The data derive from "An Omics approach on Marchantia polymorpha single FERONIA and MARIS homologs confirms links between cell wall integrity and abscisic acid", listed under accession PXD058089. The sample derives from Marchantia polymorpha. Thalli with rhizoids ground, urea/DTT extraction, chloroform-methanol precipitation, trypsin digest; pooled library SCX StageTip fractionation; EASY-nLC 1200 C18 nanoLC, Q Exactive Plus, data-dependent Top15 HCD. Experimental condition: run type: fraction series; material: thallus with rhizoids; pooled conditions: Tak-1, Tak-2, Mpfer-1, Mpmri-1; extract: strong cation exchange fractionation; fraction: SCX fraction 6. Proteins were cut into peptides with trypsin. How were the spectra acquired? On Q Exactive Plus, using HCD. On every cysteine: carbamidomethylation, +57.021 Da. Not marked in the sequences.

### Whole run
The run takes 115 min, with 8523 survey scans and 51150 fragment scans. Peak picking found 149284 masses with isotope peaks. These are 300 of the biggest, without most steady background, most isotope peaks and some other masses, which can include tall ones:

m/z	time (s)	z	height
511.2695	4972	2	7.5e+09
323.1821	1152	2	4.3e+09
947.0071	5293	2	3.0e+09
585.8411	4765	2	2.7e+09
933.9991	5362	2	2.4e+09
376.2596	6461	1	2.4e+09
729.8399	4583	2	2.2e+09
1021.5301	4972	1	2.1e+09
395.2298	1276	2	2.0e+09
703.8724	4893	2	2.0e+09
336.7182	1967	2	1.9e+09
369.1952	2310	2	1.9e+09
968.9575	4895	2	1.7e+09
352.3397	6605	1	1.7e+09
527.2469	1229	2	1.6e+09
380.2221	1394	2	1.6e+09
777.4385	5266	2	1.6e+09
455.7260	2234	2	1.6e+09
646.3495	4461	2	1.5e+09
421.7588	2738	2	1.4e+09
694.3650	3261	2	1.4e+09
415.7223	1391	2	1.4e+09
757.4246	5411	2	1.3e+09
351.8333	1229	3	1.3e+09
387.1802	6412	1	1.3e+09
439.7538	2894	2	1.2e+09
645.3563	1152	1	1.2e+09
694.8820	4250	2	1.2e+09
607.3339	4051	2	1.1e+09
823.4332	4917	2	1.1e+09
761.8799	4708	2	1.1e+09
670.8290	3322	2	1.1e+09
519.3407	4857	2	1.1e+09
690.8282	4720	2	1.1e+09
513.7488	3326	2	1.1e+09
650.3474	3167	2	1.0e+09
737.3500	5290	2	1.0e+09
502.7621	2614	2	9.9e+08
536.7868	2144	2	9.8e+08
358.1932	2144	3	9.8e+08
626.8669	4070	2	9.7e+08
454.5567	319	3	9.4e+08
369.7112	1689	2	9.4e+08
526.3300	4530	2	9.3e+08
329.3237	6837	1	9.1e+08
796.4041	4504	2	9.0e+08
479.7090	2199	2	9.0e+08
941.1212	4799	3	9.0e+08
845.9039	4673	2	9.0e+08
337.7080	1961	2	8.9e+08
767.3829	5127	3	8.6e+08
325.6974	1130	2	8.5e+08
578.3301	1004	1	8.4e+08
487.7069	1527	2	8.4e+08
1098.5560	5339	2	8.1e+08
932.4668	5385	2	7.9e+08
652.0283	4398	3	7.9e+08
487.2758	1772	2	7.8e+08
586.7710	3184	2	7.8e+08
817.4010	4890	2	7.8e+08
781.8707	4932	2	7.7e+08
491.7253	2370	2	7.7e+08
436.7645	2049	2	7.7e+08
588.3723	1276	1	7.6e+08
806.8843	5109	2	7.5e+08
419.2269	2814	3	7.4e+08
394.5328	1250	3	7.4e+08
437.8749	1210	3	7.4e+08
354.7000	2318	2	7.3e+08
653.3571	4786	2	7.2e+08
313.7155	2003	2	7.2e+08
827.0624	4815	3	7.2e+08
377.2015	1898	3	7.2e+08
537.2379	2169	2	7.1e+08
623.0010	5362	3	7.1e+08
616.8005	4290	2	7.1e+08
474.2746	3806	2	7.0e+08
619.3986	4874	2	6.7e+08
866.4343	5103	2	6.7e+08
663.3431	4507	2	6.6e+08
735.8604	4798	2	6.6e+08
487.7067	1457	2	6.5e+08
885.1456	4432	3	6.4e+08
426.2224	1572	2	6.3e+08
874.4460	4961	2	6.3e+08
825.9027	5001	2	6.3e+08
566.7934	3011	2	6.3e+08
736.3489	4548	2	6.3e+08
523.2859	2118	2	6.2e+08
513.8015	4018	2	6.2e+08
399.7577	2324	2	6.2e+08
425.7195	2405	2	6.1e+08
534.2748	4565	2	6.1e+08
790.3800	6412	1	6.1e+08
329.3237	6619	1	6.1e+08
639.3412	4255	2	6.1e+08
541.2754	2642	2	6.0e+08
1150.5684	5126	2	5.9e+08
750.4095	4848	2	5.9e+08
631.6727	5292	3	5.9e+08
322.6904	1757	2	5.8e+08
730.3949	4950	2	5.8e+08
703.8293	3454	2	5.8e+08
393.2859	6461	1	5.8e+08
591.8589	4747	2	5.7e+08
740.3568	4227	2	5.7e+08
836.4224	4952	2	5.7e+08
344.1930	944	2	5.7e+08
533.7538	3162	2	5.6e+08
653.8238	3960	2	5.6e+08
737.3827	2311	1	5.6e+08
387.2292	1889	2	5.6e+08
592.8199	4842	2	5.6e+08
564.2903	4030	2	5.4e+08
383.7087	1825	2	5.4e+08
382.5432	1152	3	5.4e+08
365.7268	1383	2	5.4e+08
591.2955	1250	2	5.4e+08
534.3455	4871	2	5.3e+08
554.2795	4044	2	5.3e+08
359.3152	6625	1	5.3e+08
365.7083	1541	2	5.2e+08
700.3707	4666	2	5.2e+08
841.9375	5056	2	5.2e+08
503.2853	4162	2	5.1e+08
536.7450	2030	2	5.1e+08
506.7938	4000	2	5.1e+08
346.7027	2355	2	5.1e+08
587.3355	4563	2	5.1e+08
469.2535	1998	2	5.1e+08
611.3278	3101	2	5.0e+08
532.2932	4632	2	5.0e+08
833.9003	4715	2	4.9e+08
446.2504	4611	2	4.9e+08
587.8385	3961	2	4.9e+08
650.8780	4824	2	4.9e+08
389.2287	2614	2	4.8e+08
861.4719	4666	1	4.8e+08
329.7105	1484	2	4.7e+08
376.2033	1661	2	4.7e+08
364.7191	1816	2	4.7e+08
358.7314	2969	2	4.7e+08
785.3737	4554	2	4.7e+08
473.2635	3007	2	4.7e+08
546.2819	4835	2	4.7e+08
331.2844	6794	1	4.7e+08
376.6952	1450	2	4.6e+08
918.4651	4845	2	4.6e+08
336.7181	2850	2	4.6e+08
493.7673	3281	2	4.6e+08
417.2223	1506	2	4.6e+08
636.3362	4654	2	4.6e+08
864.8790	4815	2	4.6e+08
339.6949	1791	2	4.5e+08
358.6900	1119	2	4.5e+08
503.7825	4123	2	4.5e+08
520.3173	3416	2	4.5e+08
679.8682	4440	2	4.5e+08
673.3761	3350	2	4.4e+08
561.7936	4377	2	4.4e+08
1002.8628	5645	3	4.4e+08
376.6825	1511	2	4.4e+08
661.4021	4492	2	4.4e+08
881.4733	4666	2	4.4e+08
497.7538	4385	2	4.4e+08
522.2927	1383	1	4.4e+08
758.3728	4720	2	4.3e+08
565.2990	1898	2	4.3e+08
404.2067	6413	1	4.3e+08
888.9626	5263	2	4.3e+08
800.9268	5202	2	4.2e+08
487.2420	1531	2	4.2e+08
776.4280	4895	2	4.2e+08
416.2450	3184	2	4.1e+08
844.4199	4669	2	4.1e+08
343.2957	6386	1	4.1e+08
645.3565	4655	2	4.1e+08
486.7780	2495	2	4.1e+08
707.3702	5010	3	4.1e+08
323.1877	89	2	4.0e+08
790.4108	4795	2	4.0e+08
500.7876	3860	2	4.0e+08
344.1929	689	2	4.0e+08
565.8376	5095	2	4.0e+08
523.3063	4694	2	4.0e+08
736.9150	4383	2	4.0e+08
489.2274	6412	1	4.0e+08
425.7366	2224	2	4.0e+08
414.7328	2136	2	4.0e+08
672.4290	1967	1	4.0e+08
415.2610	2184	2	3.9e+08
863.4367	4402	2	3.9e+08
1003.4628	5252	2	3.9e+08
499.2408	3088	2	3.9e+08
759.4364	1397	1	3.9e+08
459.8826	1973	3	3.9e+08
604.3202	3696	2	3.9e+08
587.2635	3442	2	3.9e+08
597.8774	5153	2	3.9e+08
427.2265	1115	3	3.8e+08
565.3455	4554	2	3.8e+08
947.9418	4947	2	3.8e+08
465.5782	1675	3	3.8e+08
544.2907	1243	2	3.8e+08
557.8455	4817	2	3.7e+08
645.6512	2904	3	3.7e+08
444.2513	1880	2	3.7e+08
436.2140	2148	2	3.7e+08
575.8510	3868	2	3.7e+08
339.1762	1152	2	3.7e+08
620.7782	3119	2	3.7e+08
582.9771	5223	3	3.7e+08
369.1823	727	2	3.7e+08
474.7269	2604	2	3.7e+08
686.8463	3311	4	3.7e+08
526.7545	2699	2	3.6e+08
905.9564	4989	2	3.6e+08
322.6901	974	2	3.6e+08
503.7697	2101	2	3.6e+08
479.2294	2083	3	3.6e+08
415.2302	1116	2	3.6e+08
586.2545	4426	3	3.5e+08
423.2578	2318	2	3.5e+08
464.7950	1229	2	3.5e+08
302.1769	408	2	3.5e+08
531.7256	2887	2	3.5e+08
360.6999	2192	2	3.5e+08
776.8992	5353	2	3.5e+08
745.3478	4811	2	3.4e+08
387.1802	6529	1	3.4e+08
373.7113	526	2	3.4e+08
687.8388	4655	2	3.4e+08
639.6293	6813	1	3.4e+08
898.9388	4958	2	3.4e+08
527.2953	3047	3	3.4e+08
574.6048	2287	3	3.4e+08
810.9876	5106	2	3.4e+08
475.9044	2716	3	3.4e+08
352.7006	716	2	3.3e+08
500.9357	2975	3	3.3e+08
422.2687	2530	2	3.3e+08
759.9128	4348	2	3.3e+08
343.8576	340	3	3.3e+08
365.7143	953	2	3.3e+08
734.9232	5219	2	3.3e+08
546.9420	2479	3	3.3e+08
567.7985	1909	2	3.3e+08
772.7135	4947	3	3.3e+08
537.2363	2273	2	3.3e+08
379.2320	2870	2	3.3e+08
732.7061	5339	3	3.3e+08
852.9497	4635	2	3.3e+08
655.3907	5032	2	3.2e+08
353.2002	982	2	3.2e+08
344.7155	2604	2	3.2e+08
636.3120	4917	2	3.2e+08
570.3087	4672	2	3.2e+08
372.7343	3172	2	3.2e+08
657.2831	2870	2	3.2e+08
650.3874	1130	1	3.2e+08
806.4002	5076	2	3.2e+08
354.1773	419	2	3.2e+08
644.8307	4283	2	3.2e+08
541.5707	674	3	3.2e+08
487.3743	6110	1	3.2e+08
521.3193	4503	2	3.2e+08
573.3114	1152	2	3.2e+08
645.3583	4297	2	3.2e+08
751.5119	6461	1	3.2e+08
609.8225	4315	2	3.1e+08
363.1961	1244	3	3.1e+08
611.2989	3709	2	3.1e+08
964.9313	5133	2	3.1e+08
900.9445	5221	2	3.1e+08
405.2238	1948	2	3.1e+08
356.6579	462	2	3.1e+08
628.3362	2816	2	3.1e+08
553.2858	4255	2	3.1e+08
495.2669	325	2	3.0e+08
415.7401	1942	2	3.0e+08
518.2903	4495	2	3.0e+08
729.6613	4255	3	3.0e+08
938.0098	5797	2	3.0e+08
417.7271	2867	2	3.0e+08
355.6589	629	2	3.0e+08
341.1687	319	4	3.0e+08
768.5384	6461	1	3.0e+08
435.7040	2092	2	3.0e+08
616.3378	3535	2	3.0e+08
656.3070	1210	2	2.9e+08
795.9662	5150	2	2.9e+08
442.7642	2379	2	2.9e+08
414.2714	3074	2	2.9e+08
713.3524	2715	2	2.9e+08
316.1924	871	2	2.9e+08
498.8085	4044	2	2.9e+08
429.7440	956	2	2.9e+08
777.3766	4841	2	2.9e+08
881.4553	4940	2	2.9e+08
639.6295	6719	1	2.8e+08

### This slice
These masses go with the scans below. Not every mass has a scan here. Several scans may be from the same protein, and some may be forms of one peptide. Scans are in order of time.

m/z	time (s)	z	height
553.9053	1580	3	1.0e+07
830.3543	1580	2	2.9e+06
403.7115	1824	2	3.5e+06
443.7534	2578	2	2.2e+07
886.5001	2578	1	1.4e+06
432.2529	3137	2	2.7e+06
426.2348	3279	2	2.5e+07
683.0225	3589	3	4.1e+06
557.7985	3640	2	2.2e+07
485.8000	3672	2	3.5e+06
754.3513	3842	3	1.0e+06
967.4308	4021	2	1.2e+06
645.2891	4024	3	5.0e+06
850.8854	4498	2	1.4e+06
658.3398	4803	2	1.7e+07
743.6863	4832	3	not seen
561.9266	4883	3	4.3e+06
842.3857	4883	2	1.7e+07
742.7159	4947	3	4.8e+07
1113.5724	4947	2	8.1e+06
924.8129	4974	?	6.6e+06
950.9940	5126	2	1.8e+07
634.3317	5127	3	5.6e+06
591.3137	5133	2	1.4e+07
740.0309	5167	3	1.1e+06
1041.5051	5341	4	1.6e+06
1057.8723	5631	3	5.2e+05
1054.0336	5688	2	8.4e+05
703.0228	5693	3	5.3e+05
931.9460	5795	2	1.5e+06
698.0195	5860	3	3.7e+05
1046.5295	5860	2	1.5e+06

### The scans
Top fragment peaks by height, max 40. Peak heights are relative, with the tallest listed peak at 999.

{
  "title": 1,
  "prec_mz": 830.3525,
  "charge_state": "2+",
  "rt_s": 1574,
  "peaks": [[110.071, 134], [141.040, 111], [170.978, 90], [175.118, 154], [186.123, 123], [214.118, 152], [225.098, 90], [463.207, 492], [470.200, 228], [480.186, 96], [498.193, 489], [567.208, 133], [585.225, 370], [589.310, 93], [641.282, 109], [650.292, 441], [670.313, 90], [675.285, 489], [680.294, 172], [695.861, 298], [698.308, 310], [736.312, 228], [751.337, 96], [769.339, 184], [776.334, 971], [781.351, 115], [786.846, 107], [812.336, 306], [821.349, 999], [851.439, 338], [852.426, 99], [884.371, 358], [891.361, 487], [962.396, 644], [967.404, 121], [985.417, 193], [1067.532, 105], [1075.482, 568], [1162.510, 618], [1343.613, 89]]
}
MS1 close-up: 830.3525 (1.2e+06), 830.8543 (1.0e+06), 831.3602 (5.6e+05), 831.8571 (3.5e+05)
Candidates:
1) STGDHSLADTPDCQR | near certain, 99%
Fragment ions: 175.118 [y1] | 463.207 [y3] | 675.285 [y5] | 776.334 [y6] | 891.361 [y7] | 962.396 [y8] | 1075.482 [y9] | 1162.510 [y10] | 650.292 [y11^2] | 736.312 [y13^2] | 498.193 [b5] | 585.225 [b6] | 698.308 [b7] | 769.339 [b8] | 884.371 [b9] | 985.417 [b10] | 641.282 [y11-18^2] | 480.186 [b5-18] | 567.208 [b6-18] | 680.294 [b7-18] | 751.337 [b8-18] | 967.404 [b10-18] | 470.200 [a5] | 670.313 [a7] | 821.349 [precursor-18^2] | 225.098 [internal HS] | 110.071 [immonium H]

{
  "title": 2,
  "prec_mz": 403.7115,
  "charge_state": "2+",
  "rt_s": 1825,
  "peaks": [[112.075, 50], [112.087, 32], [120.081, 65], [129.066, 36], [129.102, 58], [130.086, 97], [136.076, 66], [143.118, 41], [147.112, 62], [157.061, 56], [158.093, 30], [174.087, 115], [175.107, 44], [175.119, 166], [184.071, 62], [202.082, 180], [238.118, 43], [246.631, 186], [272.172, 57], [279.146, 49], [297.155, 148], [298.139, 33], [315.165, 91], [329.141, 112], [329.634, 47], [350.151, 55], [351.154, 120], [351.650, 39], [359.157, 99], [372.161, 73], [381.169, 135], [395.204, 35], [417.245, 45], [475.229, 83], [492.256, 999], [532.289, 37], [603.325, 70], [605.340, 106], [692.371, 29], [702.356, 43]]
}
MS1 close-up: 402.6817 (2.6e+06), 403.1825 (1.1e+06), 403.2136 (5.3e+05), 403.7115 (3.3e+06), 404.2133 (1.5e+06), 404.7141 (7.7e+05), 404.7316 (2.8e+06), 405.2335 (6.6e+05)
Candidates:
1) NSIPGYR | near certain, 99%
Fragment ions: 175.119 [y1] | 395.204 [y3] | 492.256 [y4] | 246.631 [y4^2] | 605.340 [y5] | 692.371 [y6] | 202.082 [b2] | 315.165 [b3] | 158.093 [y1-17] | 475.229 [y4-17] | 238.118 [y4-17^2] | 184.071 [b2-18] | 297.155 [b3-18] | 298.139 [b3-17] | 174.087 [a2] | 112.087 [immonium R-17] | 136.076 [immonium Y]

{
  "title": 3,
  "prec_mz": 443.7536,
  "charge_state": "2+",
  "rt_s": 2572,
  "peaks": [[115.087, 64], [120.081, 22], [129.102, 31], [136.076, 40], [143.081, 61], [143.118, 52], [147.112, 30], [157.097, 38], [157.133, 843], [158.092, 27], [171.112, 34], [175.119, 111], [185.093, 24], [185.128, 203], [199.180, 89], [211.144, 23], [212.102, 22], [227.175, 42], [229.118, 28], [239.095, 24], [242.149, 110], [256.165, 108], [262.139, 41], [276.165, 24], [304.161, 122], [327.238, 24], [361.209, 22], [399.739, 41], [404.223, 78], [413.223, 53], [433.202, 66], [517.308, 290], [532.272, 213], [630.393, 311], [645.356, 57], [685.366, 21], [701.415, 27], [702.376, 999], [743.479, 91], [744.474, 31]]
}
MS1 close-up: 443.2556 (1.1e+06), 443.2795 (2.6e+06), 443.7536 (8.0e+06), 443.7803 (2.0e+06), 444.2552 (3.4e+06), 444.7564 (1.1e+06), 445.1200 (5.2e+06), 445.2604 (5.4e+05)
Candidates:
1) AIGLVEER | near certain, 99%
Fragment ions: 175.119 [y1] | 304.161 [y2] | 433.202 [y3] | 532.272 [y4] | 645.356 [y5] | 702.376 [y6] | 185.128 [b2] | 242.149 [b3] | 158.092 [y1-17] | 157.133 [a2] | 143.118 [internal IG-28] | 171.112 [internal IG] | 229.118 [internal VE]

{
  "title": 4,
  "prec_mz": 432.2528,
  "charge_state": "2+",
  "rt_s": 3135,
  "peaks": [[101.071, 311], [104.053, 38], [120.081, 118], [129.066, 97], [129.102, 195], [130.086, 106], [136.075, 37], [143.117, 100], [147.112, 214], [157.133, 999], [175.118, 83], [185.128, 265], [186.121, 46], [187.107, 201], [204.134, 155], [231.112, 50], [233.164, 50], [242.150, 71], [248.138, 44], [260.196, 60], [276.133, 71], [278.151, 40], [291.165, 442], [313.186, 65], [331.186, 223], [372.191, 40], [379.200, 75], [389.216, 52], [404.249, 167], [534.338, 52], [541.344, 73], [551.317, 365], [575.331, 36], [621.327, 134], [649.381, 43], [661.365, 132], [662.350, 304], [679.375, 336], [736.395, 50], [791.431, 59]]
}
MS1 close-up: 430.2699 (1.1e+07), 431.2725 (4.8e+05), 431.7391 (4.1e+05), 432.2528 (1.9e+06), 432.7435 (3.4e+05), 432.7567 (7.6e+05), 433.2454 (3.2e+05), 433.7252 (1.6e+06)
Candidates:
1) ALQFISGK | near certain, 99%
Fragment ions: 147.112 [y1] | 204.134 [y2] | 291.165 [y3] | 404.249 [y4] | 551.317 [y5] | 679.375 [y6] | 185.128 [b2] | 313.186 [b3] | 129.102 [y1-18] | 130.086 [y1-17] | 186.121 [y2-18] | 187.107 [y2-17] | 661.365 [y6-18] | 662.350 [y6-17] | 331.186 [y6-18^2] | 157.133 [a2] | 242.150 [internal LQ] | 248.138 [internal QF-28] | 276.133 [internal QF] | 389.216 [internal LQF] | 101.071 [immonium Q] | 120.081 [immonium F]

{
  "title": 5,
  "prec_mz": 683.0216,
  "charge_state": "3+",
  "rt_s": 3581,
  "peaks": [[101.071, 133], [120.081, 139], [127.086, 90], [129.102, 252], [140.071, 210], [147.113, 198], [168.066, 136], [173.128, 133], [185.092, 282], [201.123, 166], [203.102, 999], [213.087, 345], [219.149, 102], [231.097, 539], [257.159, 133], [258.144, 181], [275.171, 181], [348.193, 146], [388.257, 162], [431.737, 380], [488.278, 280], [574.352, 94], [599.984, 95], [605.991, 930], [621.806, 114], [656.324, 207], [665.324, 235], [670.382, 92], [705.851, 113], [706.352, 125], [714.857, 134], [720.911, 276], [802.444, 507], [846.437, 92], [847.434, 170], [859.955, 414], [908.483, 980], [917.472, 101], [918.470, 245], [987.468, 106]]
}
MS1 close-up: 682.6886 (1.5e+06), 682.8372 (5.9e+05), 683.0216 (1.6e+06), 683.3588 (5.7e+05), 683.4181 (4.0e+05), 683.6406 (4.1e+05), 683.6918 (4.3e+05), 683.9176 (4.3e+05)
Candidates:
1) TEPDYTQRPTSPVSVIQK with an M+1 precursor | near certain, 99%
Fragment ions: 147.113 [y1] | 275.171 [y2] | 388.257 [y3] | 574.352 [y5] | 670.382 [y12^2] | 720.911 [y13^2] | 802.444 [y14^2] | 859.955 [y15^2] | 908.483 [y16^2] | 605.991 [y16^3] | 231.097 [b2] | 129.102 [y1-18] | 257.159 [y2-18] | 258.144 [y2-17] | 213.087 [b2-18] | 203.102 [a2] | 185.092 [internal SP] | 101.071 [immonium Q]

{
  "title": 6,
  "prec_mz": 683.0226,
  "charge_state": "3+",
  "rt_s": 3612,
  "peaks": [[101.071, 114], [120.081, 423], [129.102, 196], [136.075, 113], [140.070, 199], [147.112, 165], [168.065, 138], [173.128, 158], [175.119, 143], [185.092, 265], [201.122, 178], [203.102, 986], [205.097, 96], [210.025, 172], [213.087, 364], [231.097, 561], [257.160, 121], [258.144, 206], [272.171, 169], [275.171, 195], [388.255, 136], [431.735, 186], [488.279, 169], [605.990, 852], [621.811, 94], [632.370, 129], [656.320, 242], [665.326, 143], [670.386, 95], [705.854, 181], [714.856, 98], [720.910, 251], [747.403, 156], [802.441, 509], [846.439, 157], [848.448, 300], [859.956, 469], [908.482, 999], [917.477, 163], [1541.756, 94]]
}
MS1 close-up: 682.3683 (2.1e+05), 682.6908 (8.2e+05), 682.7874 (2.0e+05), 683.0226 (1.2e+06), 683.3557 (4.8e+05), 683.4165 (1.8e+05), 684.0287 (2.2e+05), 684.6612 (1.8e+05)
Candidates:
1) TEPDYTQRPTSPVSVIQK with an M+1 precursor | very likely, 90%
Fragment ions: 147.112 [y1] | 275.171 [y2] | 388.255 [y3] | 670.386 [y12^2] | 720.910 [y13^2] | 802.441 [y14^2] | 859.956 [y15^2] | 908.482 [y16^2] | 605.990 [y16^3] | 231.097 [b2] | 129.102 [y1-18] | 257.160 [y2-18] | 258.144 [y2-17] | 213.087 [b2-18] | 203.102 [a2] | 185.092 [internal SP] | 101.071 [immonium Q] | 136.075 [immonium Y]

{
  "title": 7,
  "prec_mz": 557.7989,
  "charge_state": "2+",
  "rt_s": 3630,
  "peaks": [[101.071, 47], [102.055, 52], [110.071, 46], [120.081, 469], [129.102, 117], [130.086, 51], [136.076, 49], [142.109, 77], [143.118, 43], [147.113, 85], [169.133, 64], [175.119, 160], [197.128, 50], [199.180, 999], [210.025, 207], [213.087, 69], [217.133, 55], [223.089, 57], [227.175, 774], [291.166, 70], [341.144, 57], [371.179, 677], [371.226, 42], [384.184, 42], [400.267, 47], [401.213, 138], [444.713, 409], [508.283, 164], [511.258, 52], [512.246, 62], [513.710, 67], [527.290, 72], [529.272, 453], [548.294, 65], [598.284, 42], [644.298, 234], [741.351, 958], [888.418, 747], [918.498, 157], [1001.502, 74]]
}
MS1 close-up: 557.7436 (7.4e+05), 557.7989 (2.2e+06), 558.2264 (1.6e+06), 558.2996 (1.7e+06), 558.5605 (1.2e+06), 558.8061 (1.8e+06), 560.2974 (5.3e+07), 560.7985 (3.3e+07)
Candidates:
1) IIFPDQPER | near certain, 99%
Fragment ions: 175.119 [y1] | 401.213 [y3] | 529.272 [y4] | 644.298 [y5] | 741.351 [y6] | 371.179 [y6^2] | 888.418 [y7] | 444.713 [y7^2] | 1001.502 [y8] | 227.175 [b2] | 384.184 [y3-17] | 511.258 [y4-18] | 512.246 [y4-17] | 199.180 [a2] | 213.087 [internal PD] | 341.144 [internal PDQ] | 101.071 [immonium Q] | 102.055 [immonium E] | 120.081 [immonium F]

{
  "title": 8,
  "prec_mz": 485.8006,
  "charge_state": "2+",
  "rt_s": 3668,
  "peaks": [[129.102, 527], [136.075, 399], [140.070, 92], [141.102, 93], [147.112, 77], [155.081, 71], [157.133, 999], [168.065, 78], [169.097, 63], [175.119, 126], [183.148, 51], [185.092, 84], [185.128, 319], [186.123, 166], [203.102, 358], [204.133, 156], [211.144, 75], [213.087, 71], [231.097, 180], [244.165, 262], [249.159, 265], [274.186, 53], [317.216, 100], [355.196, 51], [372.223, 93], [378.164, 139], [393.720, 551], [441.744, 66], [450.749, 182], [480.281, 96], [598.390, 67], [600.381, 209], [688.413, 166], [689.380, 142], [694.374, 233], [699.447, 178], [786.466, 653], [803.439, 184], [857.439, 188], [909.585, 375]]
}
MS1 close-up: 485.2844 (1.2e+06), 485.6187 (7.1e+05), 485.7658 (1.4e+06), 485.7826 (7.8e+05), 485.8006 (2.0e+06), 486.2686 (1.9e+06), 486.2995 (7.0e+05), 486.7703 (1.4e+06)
Candidates:
1) AISTLLGAPK | near certain, 99%
Fragment ions: 147.112 [y1] | 244.165 [y2] | 372.223 [y4] | 598.390 [y6] | 786.466 [y8] | 185.128 [b2] | 129.102 [y1-18] | 355.196 [b4-18] | 157.133 [a2]

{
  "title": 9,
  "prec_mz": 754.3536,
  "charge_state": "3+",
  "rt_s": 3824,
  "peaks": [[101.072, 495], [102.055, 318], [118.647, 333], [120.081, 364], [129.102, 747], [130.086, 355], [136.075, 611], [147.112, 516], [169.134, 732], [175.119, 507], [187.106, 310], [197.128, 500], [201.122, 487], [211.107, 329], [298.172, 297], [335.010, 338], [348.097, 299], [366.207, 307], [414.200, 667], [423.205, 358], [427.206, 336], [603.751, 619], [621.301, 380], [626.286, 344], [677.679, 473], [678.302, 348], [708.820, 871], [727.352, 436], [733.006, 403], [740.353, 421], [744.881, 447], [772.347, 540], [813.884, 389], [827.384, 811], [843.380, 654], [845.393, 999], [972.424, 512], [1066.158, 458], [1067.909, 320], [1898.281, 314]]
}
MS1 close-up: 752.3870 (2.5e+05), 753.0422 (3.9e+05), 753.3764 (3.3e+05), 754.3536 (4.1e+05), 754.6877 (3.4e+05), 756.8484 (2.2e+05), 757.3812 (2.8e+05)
Candidates:
1) PVDM[Oxidation]LSVSPLSM[Oxidation]EANTESHGK | very likely, 90%
Fragment ions: 147.112 [y1] | 772.347 [y7] | 843.380 [y8] | 972.424 [y9] | 603.751 [y11^2] | 708.820 [y13^2] | 197.128 [b2] | 845.393 [b8] | 129.102 [y1-18] | 130.086 [y1-17] | 187.106 [y2-17] | 740.353 [b7-18] | 827.384 [b8-18] | 169.134 [a2] | 201.122 [internal LS] | 298.172 [internal SPL] | 102.055 [immonium E]

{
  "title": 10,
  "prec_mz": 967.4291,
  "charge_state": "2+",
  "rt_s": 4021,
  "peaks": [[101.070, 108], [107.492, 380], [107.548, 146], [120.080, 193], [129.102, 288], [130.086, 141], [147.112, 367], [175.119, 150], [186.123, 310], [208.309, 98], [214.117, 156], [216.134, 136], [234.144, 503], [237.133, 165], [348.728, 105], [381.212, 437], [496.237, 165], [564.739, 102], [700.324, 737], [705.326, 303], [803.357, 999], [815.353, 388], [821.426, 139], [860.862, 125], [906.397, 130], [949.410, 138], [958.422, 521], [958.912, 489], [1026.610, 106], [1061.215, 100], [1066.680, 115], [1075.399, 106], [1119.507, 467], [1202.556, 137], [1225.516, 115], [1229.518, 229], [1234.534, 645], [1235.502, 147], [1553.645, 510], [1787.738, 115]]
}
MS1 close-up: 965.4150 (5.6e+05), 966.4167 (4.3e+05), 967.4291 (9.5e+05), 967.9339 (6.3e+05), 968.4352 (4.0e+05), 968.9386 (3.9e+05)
Candidates:
1) NVDGYRPTTDN[Deamidated]GFDFSK | near certain, 99%
Fragment ions: 147.112 [y1] | 234.144 [y2] | 381.212 [y3] | 496.237 [y4] | 700.324 [y6] | 815.353 [y7] | 1229.518 [y11] | 803.357 [y14^2] | 860.862 [y15^2] | 214.117 [b2] | 705.326 [b6] | 1119.507 [b10] | 1234.534 [b11] | 1553.645 [b14] | 1787.738 [b16] | 129.102 [y1-18] | 130.086 [y1-17] | 216.134 [y2-18] | 186.123 [a2] | 958.422 [precursor-18^2] | 958.912 [precursor-17^2] | 120.080 [immonium F]

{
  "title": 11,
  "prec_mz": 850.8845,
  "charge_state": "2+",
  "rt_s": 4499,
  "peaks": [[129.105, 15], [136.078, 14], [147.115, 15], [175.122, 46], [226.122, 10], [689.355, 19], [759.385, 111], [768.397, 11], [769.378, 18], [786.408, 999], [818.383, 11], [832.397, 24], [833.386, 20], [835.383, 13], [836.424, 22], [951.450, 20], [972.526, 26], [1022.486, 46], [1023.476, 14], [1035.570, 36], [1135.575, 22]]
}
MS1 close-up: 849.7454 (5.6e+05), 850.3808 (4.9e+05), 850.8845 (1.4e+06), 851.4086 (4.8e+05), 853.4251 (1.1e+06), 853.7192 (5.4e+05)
Candidates:
1) NSDTM[Oxidation]IADFGESAIGR with an M+1 precursor | very likely, 90%
Fragment ions: 689.355 [y7] | 836.424 [y8] | 951.450 [y9] | 1022.486 [y10] | 1135.575 [y11] | 818.383 [precursor-64^2]

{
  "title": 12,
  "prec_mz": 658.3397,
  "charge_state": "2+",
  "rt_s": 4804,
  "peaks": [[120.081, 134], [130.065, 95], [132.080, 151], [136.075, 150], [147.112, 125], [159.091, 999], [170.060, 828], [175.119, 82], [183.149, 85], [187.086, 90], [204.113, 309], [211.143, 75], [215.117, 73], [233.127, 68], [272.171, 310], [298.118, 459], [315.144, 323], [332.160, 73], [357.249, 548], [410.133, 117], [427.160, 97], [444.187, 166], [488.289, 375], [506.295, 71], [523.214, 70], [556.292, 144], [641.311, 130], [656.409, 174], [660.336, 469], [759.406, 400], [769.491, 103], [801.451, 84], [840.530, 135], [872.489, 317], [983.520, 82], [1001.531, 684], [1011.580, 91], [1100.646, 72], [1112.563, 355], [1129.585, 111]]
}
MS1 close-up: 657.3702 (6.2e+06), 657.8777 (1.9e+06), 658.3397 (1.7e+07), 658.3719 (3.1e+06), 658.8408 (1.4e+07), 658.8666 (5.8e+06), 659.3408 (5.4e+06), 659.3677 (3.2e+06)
Candidates:
1) WQELVGDMPLK | near certain, 99%
Fragment ions: 147.112 [y1] | 357.249 [y3] | 488.289 [y4] | 660.336 [y6] | 759.406 [y7] | 872.489 [y8] | 1001.531 [y9] | 1129.585 [y10] | 315.144 [b2] | 444.187 [b3] | 983.520 [y9-18] | 1112.563 [y10-17] | 556.292 [y10-18^2] | 298.118 [b2-17] | 427.160 [b3-17] | 183.149 [internal PL-28] | 211.143 [internal PL] | 159.091 [immonium W]

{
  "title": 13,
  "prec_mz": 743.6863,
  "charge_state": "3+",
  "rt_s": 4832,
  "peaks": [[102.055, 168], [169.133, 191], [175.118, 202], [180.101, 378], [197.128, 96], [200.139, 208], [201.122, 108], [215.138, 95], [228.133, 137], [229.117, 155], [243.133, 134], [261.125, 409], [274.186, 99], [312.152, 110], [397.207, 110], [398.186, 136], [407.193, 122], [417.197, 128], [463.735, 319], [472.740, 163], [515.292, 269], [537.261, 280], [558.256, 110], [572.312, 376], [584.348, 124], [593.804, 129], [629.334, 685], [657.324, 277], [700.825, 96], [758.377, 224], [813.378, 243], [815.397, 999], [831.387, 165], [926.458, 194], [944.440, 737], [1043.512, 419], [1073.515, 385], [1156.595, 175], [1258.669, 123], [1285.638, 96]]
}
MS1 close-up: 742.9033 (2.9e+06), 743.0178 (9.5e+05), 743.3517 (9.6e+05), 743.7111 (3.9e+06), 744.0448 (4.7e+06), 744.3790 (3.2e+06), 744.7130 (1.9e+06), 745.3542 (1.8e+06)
Candidates:
1) PVDMLSVSPLSMEANTESHGK | toss-up, 60%
2) something unlisted | toss-up, 40%
Fragment ions: 700.825 [y13^2] | 197.128 [b2] | 312.152 [b3] | 926.458 [b9] | 169.133 [a2] | 102.055 [immonium E]
Another precursor seems to contribute: IM[Oxidation]PEAVSSIEIVEGEGGPGSVR, charge 3, m/z 743.71; its peaks: 175.118 [y1] | 261.125 [b2] | 274.186 [y2] | 515.292 [y5] | 558.256 [b5] | 572.312 [y6] | 629.334 [y7] | 657.324 [b6] | 758.377 [y8] | 815.397 [y9] | 831.387 [b8] | 944.440 [y10] | 1043.512 [y11] | 1073.515 [b10] | 1156.595 [y12] | 1285.638 [y13]

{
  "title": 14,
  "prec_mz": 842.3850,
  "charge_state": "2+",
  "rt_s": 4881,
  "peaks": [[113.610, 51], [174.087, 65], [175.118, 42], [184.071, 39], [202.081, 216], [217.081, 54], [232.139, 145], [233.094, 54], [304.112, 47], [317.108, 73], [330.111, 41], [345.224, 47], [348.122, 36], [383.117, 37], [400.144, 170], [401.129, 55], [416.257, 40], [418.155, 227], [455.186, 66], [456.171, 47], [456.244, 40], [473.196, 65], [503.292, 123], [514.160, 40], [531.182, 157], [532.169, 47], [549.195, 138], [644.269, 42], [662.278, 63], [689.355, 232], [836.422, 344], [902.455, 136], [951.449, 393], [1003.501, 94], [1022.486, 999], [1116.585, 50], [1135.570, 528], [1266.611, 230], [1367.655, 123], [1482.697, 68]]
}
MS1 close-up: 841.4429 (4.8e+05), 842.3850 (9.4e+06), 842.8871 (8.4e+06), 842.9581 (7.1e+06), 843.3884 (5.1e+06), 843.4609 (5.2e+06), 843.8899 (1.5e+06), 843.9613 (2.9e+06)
Candidates:
1) NSDTMIADFGESAIGR | near certain, 99%
Fragment ions: 175.118 [y1] | 232.139 [y2] | 345.224 [y3] | 416.257 [y4] | 503.292 [y5] | 689.355 [y7] | 836.422 [y8] | 951.449 [y9] | 1022.486 [y10] | 1135.570 [y11] | 1266.611 [y12] | 1367.655 [y13] | 202.081 [b2] | 317.108 [b3] | 418.155 [b4] | 549.195 [b5] | 662.278 [b6] | 184.071 [b2-18] | 400.144 [b4-18] | 401.129 [b4-17] | 531.182 [b5-18] | 532.169 [b5-17] | 644.269 [b6-18] | 174.087 [a2] | 217.081 [internal DT] | 233.094 [internal TM] | 304.112 [internal SDT] | 330.111 [internal DTM-18] | 348.122 [internal DTM]
Another precursor seems to contribute: LGGLDLLTPADTQATAK, charge 2, m/z 842.96; its peaks: 456.244 [b5] | 902.455 [y9] | 1003.501 [y10] | 1116.585 [y11]

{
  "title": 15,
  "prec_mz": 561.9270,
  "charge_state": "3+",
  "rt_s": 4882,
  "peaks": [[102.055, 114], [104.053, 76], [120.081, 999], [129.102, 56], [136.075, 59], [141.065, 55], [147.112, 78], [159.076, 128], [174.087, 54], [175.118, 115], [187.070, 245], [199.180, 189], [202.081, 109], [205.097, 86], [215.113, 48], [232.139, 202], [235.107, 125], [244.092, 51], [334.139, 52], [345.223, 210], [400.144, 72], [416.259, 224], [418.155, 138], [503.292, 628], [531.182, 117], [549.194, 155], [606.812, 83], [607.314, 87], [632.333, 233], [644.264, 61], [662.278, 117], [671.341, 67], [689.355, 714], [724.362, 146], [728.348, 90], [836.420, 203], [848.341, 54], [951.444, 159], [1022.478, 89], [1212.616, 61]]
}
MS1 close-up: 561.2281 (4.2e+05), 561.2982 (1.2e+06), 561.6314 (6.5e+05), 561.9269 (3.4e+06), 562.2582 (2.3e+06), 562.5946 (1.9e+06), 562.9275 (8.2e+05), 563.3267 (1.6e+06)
The same neutral mass as scan 14, in a different charge state and at about the same time. Shared peaks include scan 14's y2, y3, y4, y5, y7, y8, y9 and y10.
Candidates:
1) NSDTMIADFGESAIGR | near certain, 99%
Fragment ions: 175.118 [y1] | 232.139 [y2] | 345.223 [y3] | 416.259 [y4] | 503.292 [y5] | 632.333 [y6] | 689.355 [y7] | 836.420 [y8] | 951.444 [y9] | 1022.478 [y10] | 202.081 [b2] | 418.155 [b4] | 549.194 [b5] | 662.278 [b6] | 848.341 [b8] | 215.113 [y2-17] | 671.341 [y7-18] | 400.144 [b4-18] | 531.182 [b5-18] | 644.264 [b6-18] | 174.087 [a2] | 141.065 [internal SA-18] | 159.076 [internal SA] | 187.070 [internal AD] | 205.097 [internal FG] | 334.139 [internal ADF] | 102.055 [immonium E] | 104.053 [immonium M] | 120.081 [immonium F]

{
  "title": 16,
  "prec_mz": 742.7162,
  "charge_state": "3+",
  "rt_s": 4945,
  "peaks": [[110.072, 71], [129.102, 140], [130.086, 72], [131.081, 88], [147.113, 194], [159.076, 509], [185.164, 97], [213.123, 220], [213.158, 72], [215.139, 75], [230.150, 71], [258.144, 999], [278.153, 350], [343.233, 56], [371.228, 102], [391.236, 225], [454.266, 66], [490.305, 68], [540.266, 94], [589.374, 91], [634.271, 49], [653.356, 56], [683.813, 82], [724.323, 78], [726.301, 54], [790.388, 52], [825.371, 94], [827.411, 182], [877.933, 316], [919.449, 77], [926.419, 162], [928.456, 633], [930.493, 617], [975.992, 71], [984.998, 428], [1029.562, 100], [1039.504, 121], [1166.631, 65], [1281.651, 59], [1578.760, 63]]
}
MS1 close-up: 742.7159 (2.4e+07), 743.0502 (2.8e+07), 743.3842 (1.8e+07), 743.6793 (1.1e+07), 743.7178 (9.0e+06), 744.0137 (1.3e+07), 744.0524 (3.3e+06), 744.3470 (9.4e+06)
Candidates:
1) TGVLTTGDSLDHVPEDVVIMK | near certain, 99%
Fragment ions: 147.113 [y1] | 278.153 [y2] | 391.236 [y3] | 490.305 [y4] | 589.374 [y5] | 930.493 [y8] | 1029.562 [y9] | 1166.631 [y10] | 1281.651 [y11] | 827.411 [y15^2] | 877.933 [y16^2] | 928.456 [y17^2] | 984.998 [y18^2] | 159.076 [b2] | 258.144 [b3] | 371.228 [b4] | 129.102 [y1-18] | 130.086 [y1-17] | 790.388 [y14-17^2] | 919.449 [y17-18^2] | 975.992 [y18-18^2] | 454.266 [b5-18] | 131.081 [a2] | 230.150 [a3] | 343.233 [a4] | 185.164 [internal VL-28] | 213.158 [internal VL] | 215.139 [internal LT] | 540.266 [internal PEDVV] | 110.072 [immonium H]

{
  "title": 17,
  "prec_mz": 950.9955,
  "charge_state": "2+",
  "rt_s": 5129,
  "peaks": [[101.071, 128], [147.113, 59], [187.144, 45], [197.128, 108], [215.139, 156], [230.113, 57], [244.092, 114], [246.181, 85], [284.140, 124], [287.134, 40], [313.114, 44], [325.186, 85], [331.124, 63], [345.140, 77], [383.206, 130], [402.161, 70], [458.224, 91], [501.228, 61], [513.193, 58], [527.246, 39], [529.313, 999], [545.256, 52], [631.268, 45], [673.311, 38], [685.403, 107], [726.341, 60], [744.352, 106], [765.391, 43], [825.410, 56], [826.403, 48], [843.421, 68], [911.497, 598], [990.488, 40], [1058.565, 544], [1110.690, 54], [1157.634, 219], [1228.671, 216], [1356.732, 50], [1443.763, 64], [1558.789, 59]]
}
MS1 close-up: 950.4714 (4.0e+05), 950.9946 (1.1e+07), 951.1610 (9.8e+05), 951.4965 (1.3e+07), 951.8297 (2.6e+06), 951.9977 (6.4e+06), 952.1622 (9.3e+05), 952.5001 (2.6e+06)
Candidates:
1) LTQDSQAVFPEGVPWVK | near certain, 99%
Fragment ions: 147.113 [y1] | 246.181 [y2] | 529.313 [y4] | 685.403 [y6] | 911.497 [y8] | 1058.565 [y9] | 1157.634 [y10] | 1228.671 [y11] | 1356.732 [y12] | 1443.763 [y13] | 1558.789 [y14] | 215.139 [b2] | 458.224 [b4] | 545.256 [b5] | 673.311 [b6] | 744.352 [b7] | 843.421 [b8] | 990.488 [b9] | 197.128 [b2-18] | 325.186 [b3-18] | 527.246 [b5-18] | 726.341 [b7-18] | 825.410 [b8-18] | 187.144 [a2] | 230.113 [internal TQ] | 244.092 [internal QD] | 284.140 [internal PW] | 287.134 [internal SQA] | 313.114 [internal QDS-18] | 331.124 [internal QDS] | 345.140 [internal TQD] | 383.206 [internal VPW] | 402.161 [internal DSQA] | 101.071 [immonium Q]

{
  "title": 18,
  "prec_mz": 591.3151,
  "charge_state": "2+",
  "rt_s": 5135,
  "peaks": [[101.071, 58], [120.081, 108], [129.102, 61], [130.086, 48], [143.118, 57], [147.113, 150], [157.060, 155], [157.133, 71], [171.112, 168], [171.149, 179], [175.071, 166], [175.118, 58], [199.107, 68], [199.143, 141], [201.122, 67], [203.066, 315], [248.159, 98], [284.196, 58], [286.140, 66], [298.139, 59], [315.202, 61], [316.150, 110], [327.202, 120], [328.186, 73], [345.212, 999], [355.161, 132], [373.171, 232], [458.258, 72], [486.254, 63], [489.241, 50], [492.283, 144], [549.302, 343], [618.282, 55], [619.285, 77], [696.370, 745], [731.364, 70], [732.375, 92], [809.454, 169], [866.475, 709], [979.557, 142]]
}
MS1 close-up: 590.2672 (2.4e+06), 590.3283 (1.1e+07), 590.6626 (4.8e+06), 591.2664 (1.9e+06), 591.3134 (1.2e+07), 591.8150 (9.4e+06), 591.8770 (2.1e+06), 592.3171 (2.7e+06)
Candidates:
1) SDLGLFGFPTK | near certain, 99%
Fragment ions: 147.113 [y1] | 248.159 [y2] | 345.212 [y3] | 492.283 [y4] | 549.302 [y5] | 696.370 [y6] | 809.454 [y7] | 866.475 [y8] | 979.557 [y9] | 203.066 [b2] | 316.150 [b3] | 373.171 [b4] | 486.254 [b5] | 129.102 [y1-18] | 130.086 [y1-17] | 327.202 [y3-18] | 328.186 [y3-17] | 298.139 [b3-18] | 355.161 [b4-18] | 175.071 [a2] | 458.258 [a5] | 143.118 [internal LG-28] | 171.112 [internal LG] | 199.107 [internal PT] | 284.196 [internal LGL] | 286.140 [internal DLG] | 120.081 [immonium F]

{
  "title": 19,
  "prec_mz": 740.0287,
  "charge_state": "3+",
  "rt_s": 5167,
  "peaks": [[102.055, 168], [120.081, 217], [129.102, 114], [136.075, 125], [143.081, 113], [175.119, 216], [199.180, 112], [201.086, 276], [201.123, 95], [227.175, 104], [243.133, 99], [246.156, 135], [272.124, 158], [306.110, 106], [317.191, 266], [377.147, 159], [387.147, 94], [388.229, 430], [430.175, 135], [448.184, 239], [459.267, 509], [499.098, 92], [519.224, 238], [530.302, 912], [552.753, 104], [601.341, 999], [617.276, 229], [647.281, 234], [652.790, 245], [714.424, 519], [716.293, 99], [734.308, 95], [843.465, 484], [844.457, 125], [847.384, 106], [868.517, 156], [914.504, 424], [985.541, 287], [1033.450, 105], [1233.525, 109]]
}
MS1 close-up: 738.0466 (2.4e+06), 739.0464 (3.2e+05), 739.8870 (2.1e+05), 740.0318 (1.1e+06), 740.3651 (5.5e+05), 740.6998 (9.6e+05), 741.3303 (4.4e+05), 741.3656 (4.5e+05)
Candidates:
1) ASM[Oxidation]AAAQSLADAEAAELAAAAAAR | near certain, 99%
Fragment ions: 175.119 [y1] | 246.156 [y2] | 317.191 [y3] | 388.229 [y4] | 459.267 [y5] | 530.302 [y6] | 601.341 [y7] | 714.424 [y8] | 843.465 [y9] | 914.504 [y10] | 985.541 [y11] | 306.110 [b3] | 377.147 [b4] | 448.184 [b5] | 519.224 [b6] | 647.281 [b7] | 734.308 [b8] | 1033.450 [b11] | 1233.525 [b13] | 430.175 [b5-18] | 716.293 [b8-18] | 143.081 [internal AA] | 201.086 [internal AE] | 201.123 [internal SL] | 243.133 [internal EL] | 272.124 [internal AEA] | 387.147 [internal ADAE] | 102.055 [immonium E]

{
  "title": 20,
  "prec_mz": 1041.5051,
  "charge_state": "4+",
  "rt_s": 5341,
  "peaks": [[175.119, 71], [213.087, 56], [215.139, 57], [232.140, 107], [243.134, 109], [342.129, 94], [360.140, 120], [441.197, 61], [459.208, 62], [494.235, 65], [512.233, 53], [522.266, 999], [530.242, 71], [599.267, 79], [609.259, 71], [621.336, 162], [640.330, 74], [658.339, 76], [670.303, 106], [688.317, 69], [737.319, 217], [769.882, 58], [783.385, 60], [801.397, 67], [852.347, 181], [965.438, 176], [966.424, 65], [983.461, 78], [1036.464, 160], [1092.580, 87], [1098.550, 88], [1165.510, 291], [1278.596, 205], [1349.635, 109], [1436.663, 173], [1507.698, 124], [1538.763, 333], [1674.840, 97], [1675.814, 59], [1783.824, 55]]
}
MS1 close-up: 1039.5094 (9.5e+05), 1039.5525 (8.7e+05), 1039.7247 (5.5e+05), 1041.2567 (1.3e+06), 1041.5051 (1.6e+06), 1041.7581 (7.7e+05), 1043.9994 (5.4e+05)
Candidates: unidentified

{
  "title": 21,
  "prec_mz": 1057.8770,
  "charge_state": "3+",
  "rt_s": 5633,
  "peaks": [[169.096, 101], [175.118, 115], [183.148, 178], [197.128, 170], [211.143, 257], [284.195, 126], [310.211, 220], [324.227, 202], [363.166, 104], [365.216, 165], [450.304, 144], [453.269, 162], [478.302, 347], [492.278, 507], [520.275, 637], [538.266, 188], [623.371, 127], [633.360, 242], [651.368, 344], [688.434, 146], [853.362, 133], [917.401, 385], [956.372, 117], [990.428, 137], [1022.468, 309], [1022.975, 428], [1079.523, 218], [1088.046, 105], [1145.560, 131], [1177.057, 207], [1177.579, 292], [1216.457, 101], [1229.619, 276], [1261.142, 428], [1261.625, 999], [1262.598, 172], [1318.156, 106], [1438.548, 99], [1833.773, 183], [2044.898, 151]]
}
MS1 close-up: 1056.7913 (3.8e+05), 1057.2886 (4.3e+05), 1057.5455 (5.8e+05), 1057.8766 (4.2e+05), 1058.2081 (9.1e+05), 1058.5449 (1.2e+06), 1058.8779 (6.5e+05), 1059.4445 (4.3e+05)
Candidates:
1) EPTPLLPAPVLPLPQGISDM[Oxidation]VHAEDSEFR | very likely, 90%
Fragment ions: 175.118 [y1] | 538.266 [y4] | 853.362 [y7] | 990.428 [y8] | 1833.773 [y16] | 917.401 [y16^2] | 1022.468 [y18^2] | 1177.057 [y21^2] | 1261.142 [y23^2] | 651.368 [b6] | 520.275 [b5-18] | 633.360 [b6-18] | 623.371 [a6] | 310.211 [internal PVL] | 324.227 [internal PLL] | 365.216 [internal PAPV] | 478.302 [internal PAPVL] | 1022.975 [y18^2 13C]

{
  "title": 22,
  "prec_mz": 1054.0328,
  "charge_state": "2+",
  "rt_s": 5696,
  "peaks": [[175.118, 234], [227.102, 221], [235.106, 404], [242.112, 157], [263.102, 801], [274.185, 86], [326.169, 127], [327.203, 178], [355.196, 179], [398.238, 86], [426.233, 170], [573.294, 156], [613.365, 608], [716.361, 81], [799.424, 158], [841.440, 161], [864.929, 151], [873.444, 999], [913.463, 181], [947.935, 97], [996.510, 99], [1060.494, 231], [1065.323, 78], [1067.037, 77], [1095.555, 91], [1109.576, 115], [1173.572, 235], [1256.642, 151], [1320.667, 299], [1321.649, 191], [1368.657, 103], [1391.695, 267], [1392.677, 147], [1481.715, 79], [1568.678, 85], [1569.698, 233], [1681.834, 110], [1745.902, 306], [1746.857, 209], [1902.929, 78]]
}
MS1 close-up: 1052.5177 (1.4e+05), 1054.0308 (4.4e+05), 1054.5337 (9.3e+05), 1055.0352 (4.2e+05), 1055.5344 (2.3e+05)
Candidates:
1) DFVPSGLAFLM[Oxidation]NGEPEIVR | near certain, 99%
Fragment ions: 175.118 [y1] | 274.185 [y2] | 613.365 [y5] | 799.424 [y7] | 913.463 [y8] | 1060.494 [y9] | 1173.572 [y10] | 1320.667 [y11] | 1391.695 [y12] | 1745.902 [y16] | 873.444 [y16^2] | 996.510 [y18^2] | 263.102 [b2] | 716.361 [b7] | 864.929 [y16-17^2] | 235.106 [a2] | 227.102 [internal EP] | 242.112 [internal PSG] | 355.196 [internal PSGL] | 426.233 [internal PSGLA]

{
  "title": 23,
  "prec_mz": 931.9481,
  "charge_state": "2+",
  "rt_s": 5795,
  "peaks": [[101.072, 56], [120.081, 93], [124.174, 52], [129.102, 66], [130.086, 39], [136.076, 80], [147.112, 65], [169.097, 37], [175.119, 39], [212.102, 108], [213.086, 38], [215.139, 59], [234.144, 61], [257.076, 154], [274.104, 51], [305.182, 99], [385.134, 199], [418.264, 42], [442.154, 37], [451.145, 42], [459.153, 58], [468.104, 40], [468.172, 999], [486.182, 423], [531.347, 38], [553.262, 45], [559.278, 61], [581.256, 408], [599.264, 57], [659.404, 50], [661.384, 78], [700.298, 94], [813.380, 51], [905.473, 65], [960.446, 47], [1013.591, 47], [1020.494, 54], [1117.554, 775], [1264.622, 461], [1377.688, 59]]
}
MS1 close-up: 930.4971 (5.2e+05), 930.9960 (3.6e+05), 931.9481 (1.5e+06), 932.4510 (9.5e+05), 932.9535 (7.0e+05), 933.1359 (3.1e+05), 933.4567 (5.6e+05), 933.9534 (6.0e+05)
Candidates: no reliable match

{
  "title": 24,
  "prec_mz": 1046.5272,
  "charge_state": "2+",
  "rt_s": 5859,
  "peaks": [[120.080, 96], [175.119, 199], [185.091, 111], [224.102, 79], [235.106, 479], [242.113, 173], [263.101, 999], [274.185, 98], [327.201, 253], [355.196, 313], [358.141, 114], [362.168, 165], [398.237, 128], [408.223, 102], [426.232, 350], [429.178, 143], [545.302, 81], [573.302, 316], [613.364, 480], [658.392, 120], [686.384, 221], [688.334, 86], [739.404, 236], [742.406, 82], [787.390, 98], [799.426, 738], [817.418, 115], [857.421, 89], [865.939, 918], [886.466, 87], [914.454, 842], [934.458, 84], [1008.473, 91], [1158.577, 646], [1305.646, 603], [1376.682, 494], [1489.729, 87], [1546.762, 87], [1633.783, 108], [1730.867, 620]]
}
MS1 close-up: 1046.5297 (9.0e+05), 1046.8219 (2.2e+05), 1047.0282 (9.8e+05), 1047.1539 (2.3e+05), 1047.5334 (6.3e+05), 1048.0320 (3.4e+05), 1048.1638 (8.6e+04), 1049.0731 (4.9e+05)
Compared with scan 22, the neutral mass is about 15.01 Da lighter. Shared peaks include scan 22's b2, y1, y2, y5 and y7. Moved by the same mass, divided by the ion's charge: that scan's y10 to 1158.577, y11 to 1305.646, y12 to 1376.682, y16 to 1730.867, y16^2 to 865.939.
Candidates:
1) DFVPSGLAFLMN[Deamidated]GEPEIVR | near certain, 99%
Fragment ions: 175.119 [y1] | 274.185 [y2] | 613.364 [y5] | 742.406 [y6] | 799.426 [y7] | 914.454 [y8] | 1158.577 [y10] | 1305.646 [y11] | 1376.682 [y12] | 817.418 [y15^2] | 1730.867 [y16] | 865.939 [y16^2] | 263.101 [b2] | 362.168 [b3] | 787.390 [b8] | 934.458 [b9] | 857.421 [y16-17^2] | 235.106 [a2] | 185.091 [internal PS] | 224.102 [internal PSG-18] | 242.113 [internal PSG] | 355.196 [internal PSGL] | 426.232 [internal PSGLA] | 573.302 [internal PSGLAF] | 120.080 [immonium F]

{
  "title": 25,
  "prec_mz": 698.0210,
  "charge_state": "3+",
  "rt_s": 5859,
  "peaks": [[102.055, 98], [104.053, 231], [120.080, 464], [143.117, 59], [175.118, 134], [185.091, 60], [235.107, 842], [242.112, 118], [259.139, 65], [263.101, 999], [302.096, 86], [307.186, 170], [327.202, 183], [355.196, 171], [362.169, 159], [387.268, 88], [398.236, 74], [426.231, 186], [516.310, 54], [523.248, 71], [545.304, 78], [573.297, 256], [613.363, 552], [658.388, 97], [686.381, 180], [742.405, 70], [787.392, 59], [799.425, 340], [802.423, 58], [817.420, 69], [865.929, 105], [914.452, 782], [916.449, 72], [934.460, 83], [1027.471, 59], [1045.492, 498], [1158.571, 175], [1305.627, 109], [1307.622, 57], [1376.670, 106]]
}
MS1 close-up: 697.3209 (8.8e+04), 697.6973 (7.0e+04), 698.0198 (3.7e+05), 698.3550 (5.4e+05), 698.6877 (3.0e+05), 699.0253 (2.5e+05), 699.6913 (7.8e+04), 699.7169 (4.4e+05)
Same neutral mass as scan 24, in a different charge state and at about the same time. Shared peaks include scan 24's y5, y6, y7, y8, y10, y12, y15^2 and y16^2.
Candidates:
1) DFVPSGLAFLMN[Deamidated]GEPEIVR | near certain, 99%
Fragment ions: 175.118 [y1] | 387.268 [y3] | 516.310 [y4] | 613.363 [y5] | 307.186 [y5^2] | 742.405 [y6] | 799.425 [y7] | 914.452 [y8] | 1045.492 [y9] | 523.248 [y9^2] | 1158.571 [y10] | 1376.670 [y12] | 817.420 [y15^2] | 865.929 [y16^2] | 263.101 [b2] | 362.169 [b3] | 787.392 [b8] | 934.460 [b9] | 1027.471 [y9-18] | 916.449 [b9-18] | 235.107 [a2] | 185.091 [internal PS] | 242.112 [internal PSG] | 302.096 [internal N[Deamidated]GE] | 355.196 [internal PSGL] | 426.231 [internal PSGLA] | 573.297 [internal PSGLAF] | 102.055 [immonium E] | 104.053 [immonium M] | 120.080 [immonium F]

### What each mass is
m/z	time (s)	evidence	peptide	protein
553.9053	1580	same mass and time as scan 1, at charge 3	STGDHSLADTPDCQR	Alkaline/neutral invertase (A0A176WNW2)
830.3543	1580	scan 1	STGDHSLADTPDCQR	Alkaline/neutral invertase (A0A176WNW2)
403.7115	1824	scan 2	NSIPGYR	Nucleoside phosphorylase domain-containing protein (A0A2R6XAS6)
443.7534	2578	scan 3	AIGLVEER	Alkaline/neutral invertase (A0A176WNW2)
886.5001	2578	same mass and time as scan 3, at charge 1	AIGLVEER	Alkaline/neutral invertase (A0A176WNW2)
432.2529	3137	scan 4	ALQFISGK	Nucleoside phosphorylase domain-containing protein (A0A2R6XAS6)
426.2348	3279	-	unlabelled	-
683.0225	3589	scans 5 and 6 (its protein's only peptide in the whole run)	TEPDYTQRPTSPVSVIQK with an M+1 precursor	CBM20 domain-containing protein (A0A176VZ67) (rests on one peptide)
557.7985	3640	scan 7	IIFPDQPER	DUF1995 domain-containing protein (A0A176WC18)
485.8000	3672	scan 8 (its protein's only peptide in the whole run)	AISTLLGAPK	CBM20 domain-containing protein (A0A176VZ67) (rests on one peptide)
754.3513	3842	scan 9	PVDM[Oxidation]LSVSPLSM[Oxidation]EANTESHGK	Alkaline/neutral invertase (A0A176WNW2)
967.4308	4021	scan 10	NVDGYRPTTDN[Deamidated]GFDFSK	Alkaline/neutral invertase (A0A176WNW2)
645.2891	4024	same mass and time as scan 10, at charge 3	NVDGYRPTTDN[Deamidated]GFDFSK	Alkaline/neutral invertase (A0A176WNW2)
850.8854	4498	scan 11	NSDTM[Oxidation]IADFGESAIGR with an M+1 precursor	Alkaline/neutral invertase (A0A176WNW2)
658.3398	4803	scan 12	WQELVGDMPLK	Alkaline/neutral invertase (A0A176WNW2)
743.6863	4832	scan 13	PVDMLSVSPLSMEANTESHGK (uncertain)	Alkaline/neutral invertase (A0A176WNW2), if the peptide is right
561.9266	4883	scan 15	NSDTMIADFGESAIGR	Alkaline/neutral invertase (A0A176WNW2)
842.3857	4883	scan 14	NSDTMIADFGESAIGR	Alkaline/neutral invertase (A0A176WNW2)
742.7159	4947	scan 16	TGVLTTGDSLDHVPEDVVIMK	Nucleoside phosphorylase domain-containing protein (A0A2R6XAS6)
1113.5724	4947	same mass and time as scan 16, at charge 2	TGVLTTGDSLDHVPEDVVIMK	Nucleoside phosphorylase domain-containing protein (A0A2R6XAS6)
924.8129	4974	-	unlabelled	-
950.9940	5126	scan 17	LTQDSQAVFPEGVPWVK	Nucleoside phosphorylase domain-containing protein (A0A2R6XAS6)
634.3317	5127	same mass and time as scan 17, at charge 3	LTQDSQAVFPEGVPWVK	Nucleoside phosphorylase domain-containing protein (A0A2R6XAS6)
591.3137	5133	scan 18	SDLGLFGFPTK	DUF1995 domain-containing protein (A0A176WC18)
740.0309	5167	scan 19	ASM[Oxidation]AAAQSLADAEAAELAAAAAAR	SIS domain-containing protein (A0AAF6BRY2)
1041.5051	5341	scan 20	unlabelled	-
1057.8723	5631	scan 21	EPTPLLPAPVLPLPQGISDM[Oxidation]VHAEDSEFR	SIS domain-containing protein (A0AAF6BRY2)
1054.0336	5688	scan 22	DFVPSGLAFLM[Oxidation]NGEPEIVR	Alkaline/neutral invertase (A0A176WNW2)
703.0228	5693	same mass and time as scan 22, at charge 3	DFVPSGLAFLM[Oxidation]NGEPEIVR	Alkaline/neutral invertase (A0A176WNW2)
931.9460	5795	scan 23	unlabelled	-
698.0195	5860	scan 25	DFVPSGLAFLMN[Deamidated]GEPEIVR	Alkaline/neutral invertase (A0A176WNW2)
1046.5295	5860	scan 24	DFVPSGLAFLMN[Deamidated]GEPEIVR	Alkaline/neutral invertase (A0A176WNW2)

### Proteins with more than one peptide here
- Scans 1, 3, 9, 10, 11, 12, 14, 15, 22, 24 and 25: 7 peptides of Alkaline/neutral invertase (AXG93_2528s2080, A0A176WNW2). These scans cover residues 2-39, 161-179, 218-233, 253-267, 443-453 and 508-515 of its 587 residues. Scan 13 may belong here too.
- Scans 2, 4, 16 and 17: 4 peptides of Nucleoside phosphorylase domain-containing protein (MARPO_0026s0093, A0A2R6XAS6). These scans cover residues 38-54, 133-139, 162-182 and 245-252 of its 258 residues.
- Scans 5, 6 and 8: 2 peptides of CBM20 domain-containing protein (AXG93_4368s1430, A0A176VZ67). These scans cover residues 369-386 and 394-403 of its 407 residues.
- Scans 7 and 18: 2 peptides of DUF1995 domain-containing protein (AXG93_773s1730, A0A176WC18). These scans cover residues 157-165 and 263-273 of its 390 residues.
- Scans 19 and 21: 2 peptides of SIS domain-containing protein (Mp_6g14330, A0AAF6BRY2). These scans cover residues 51-74 and 85-113 of its 478 residues.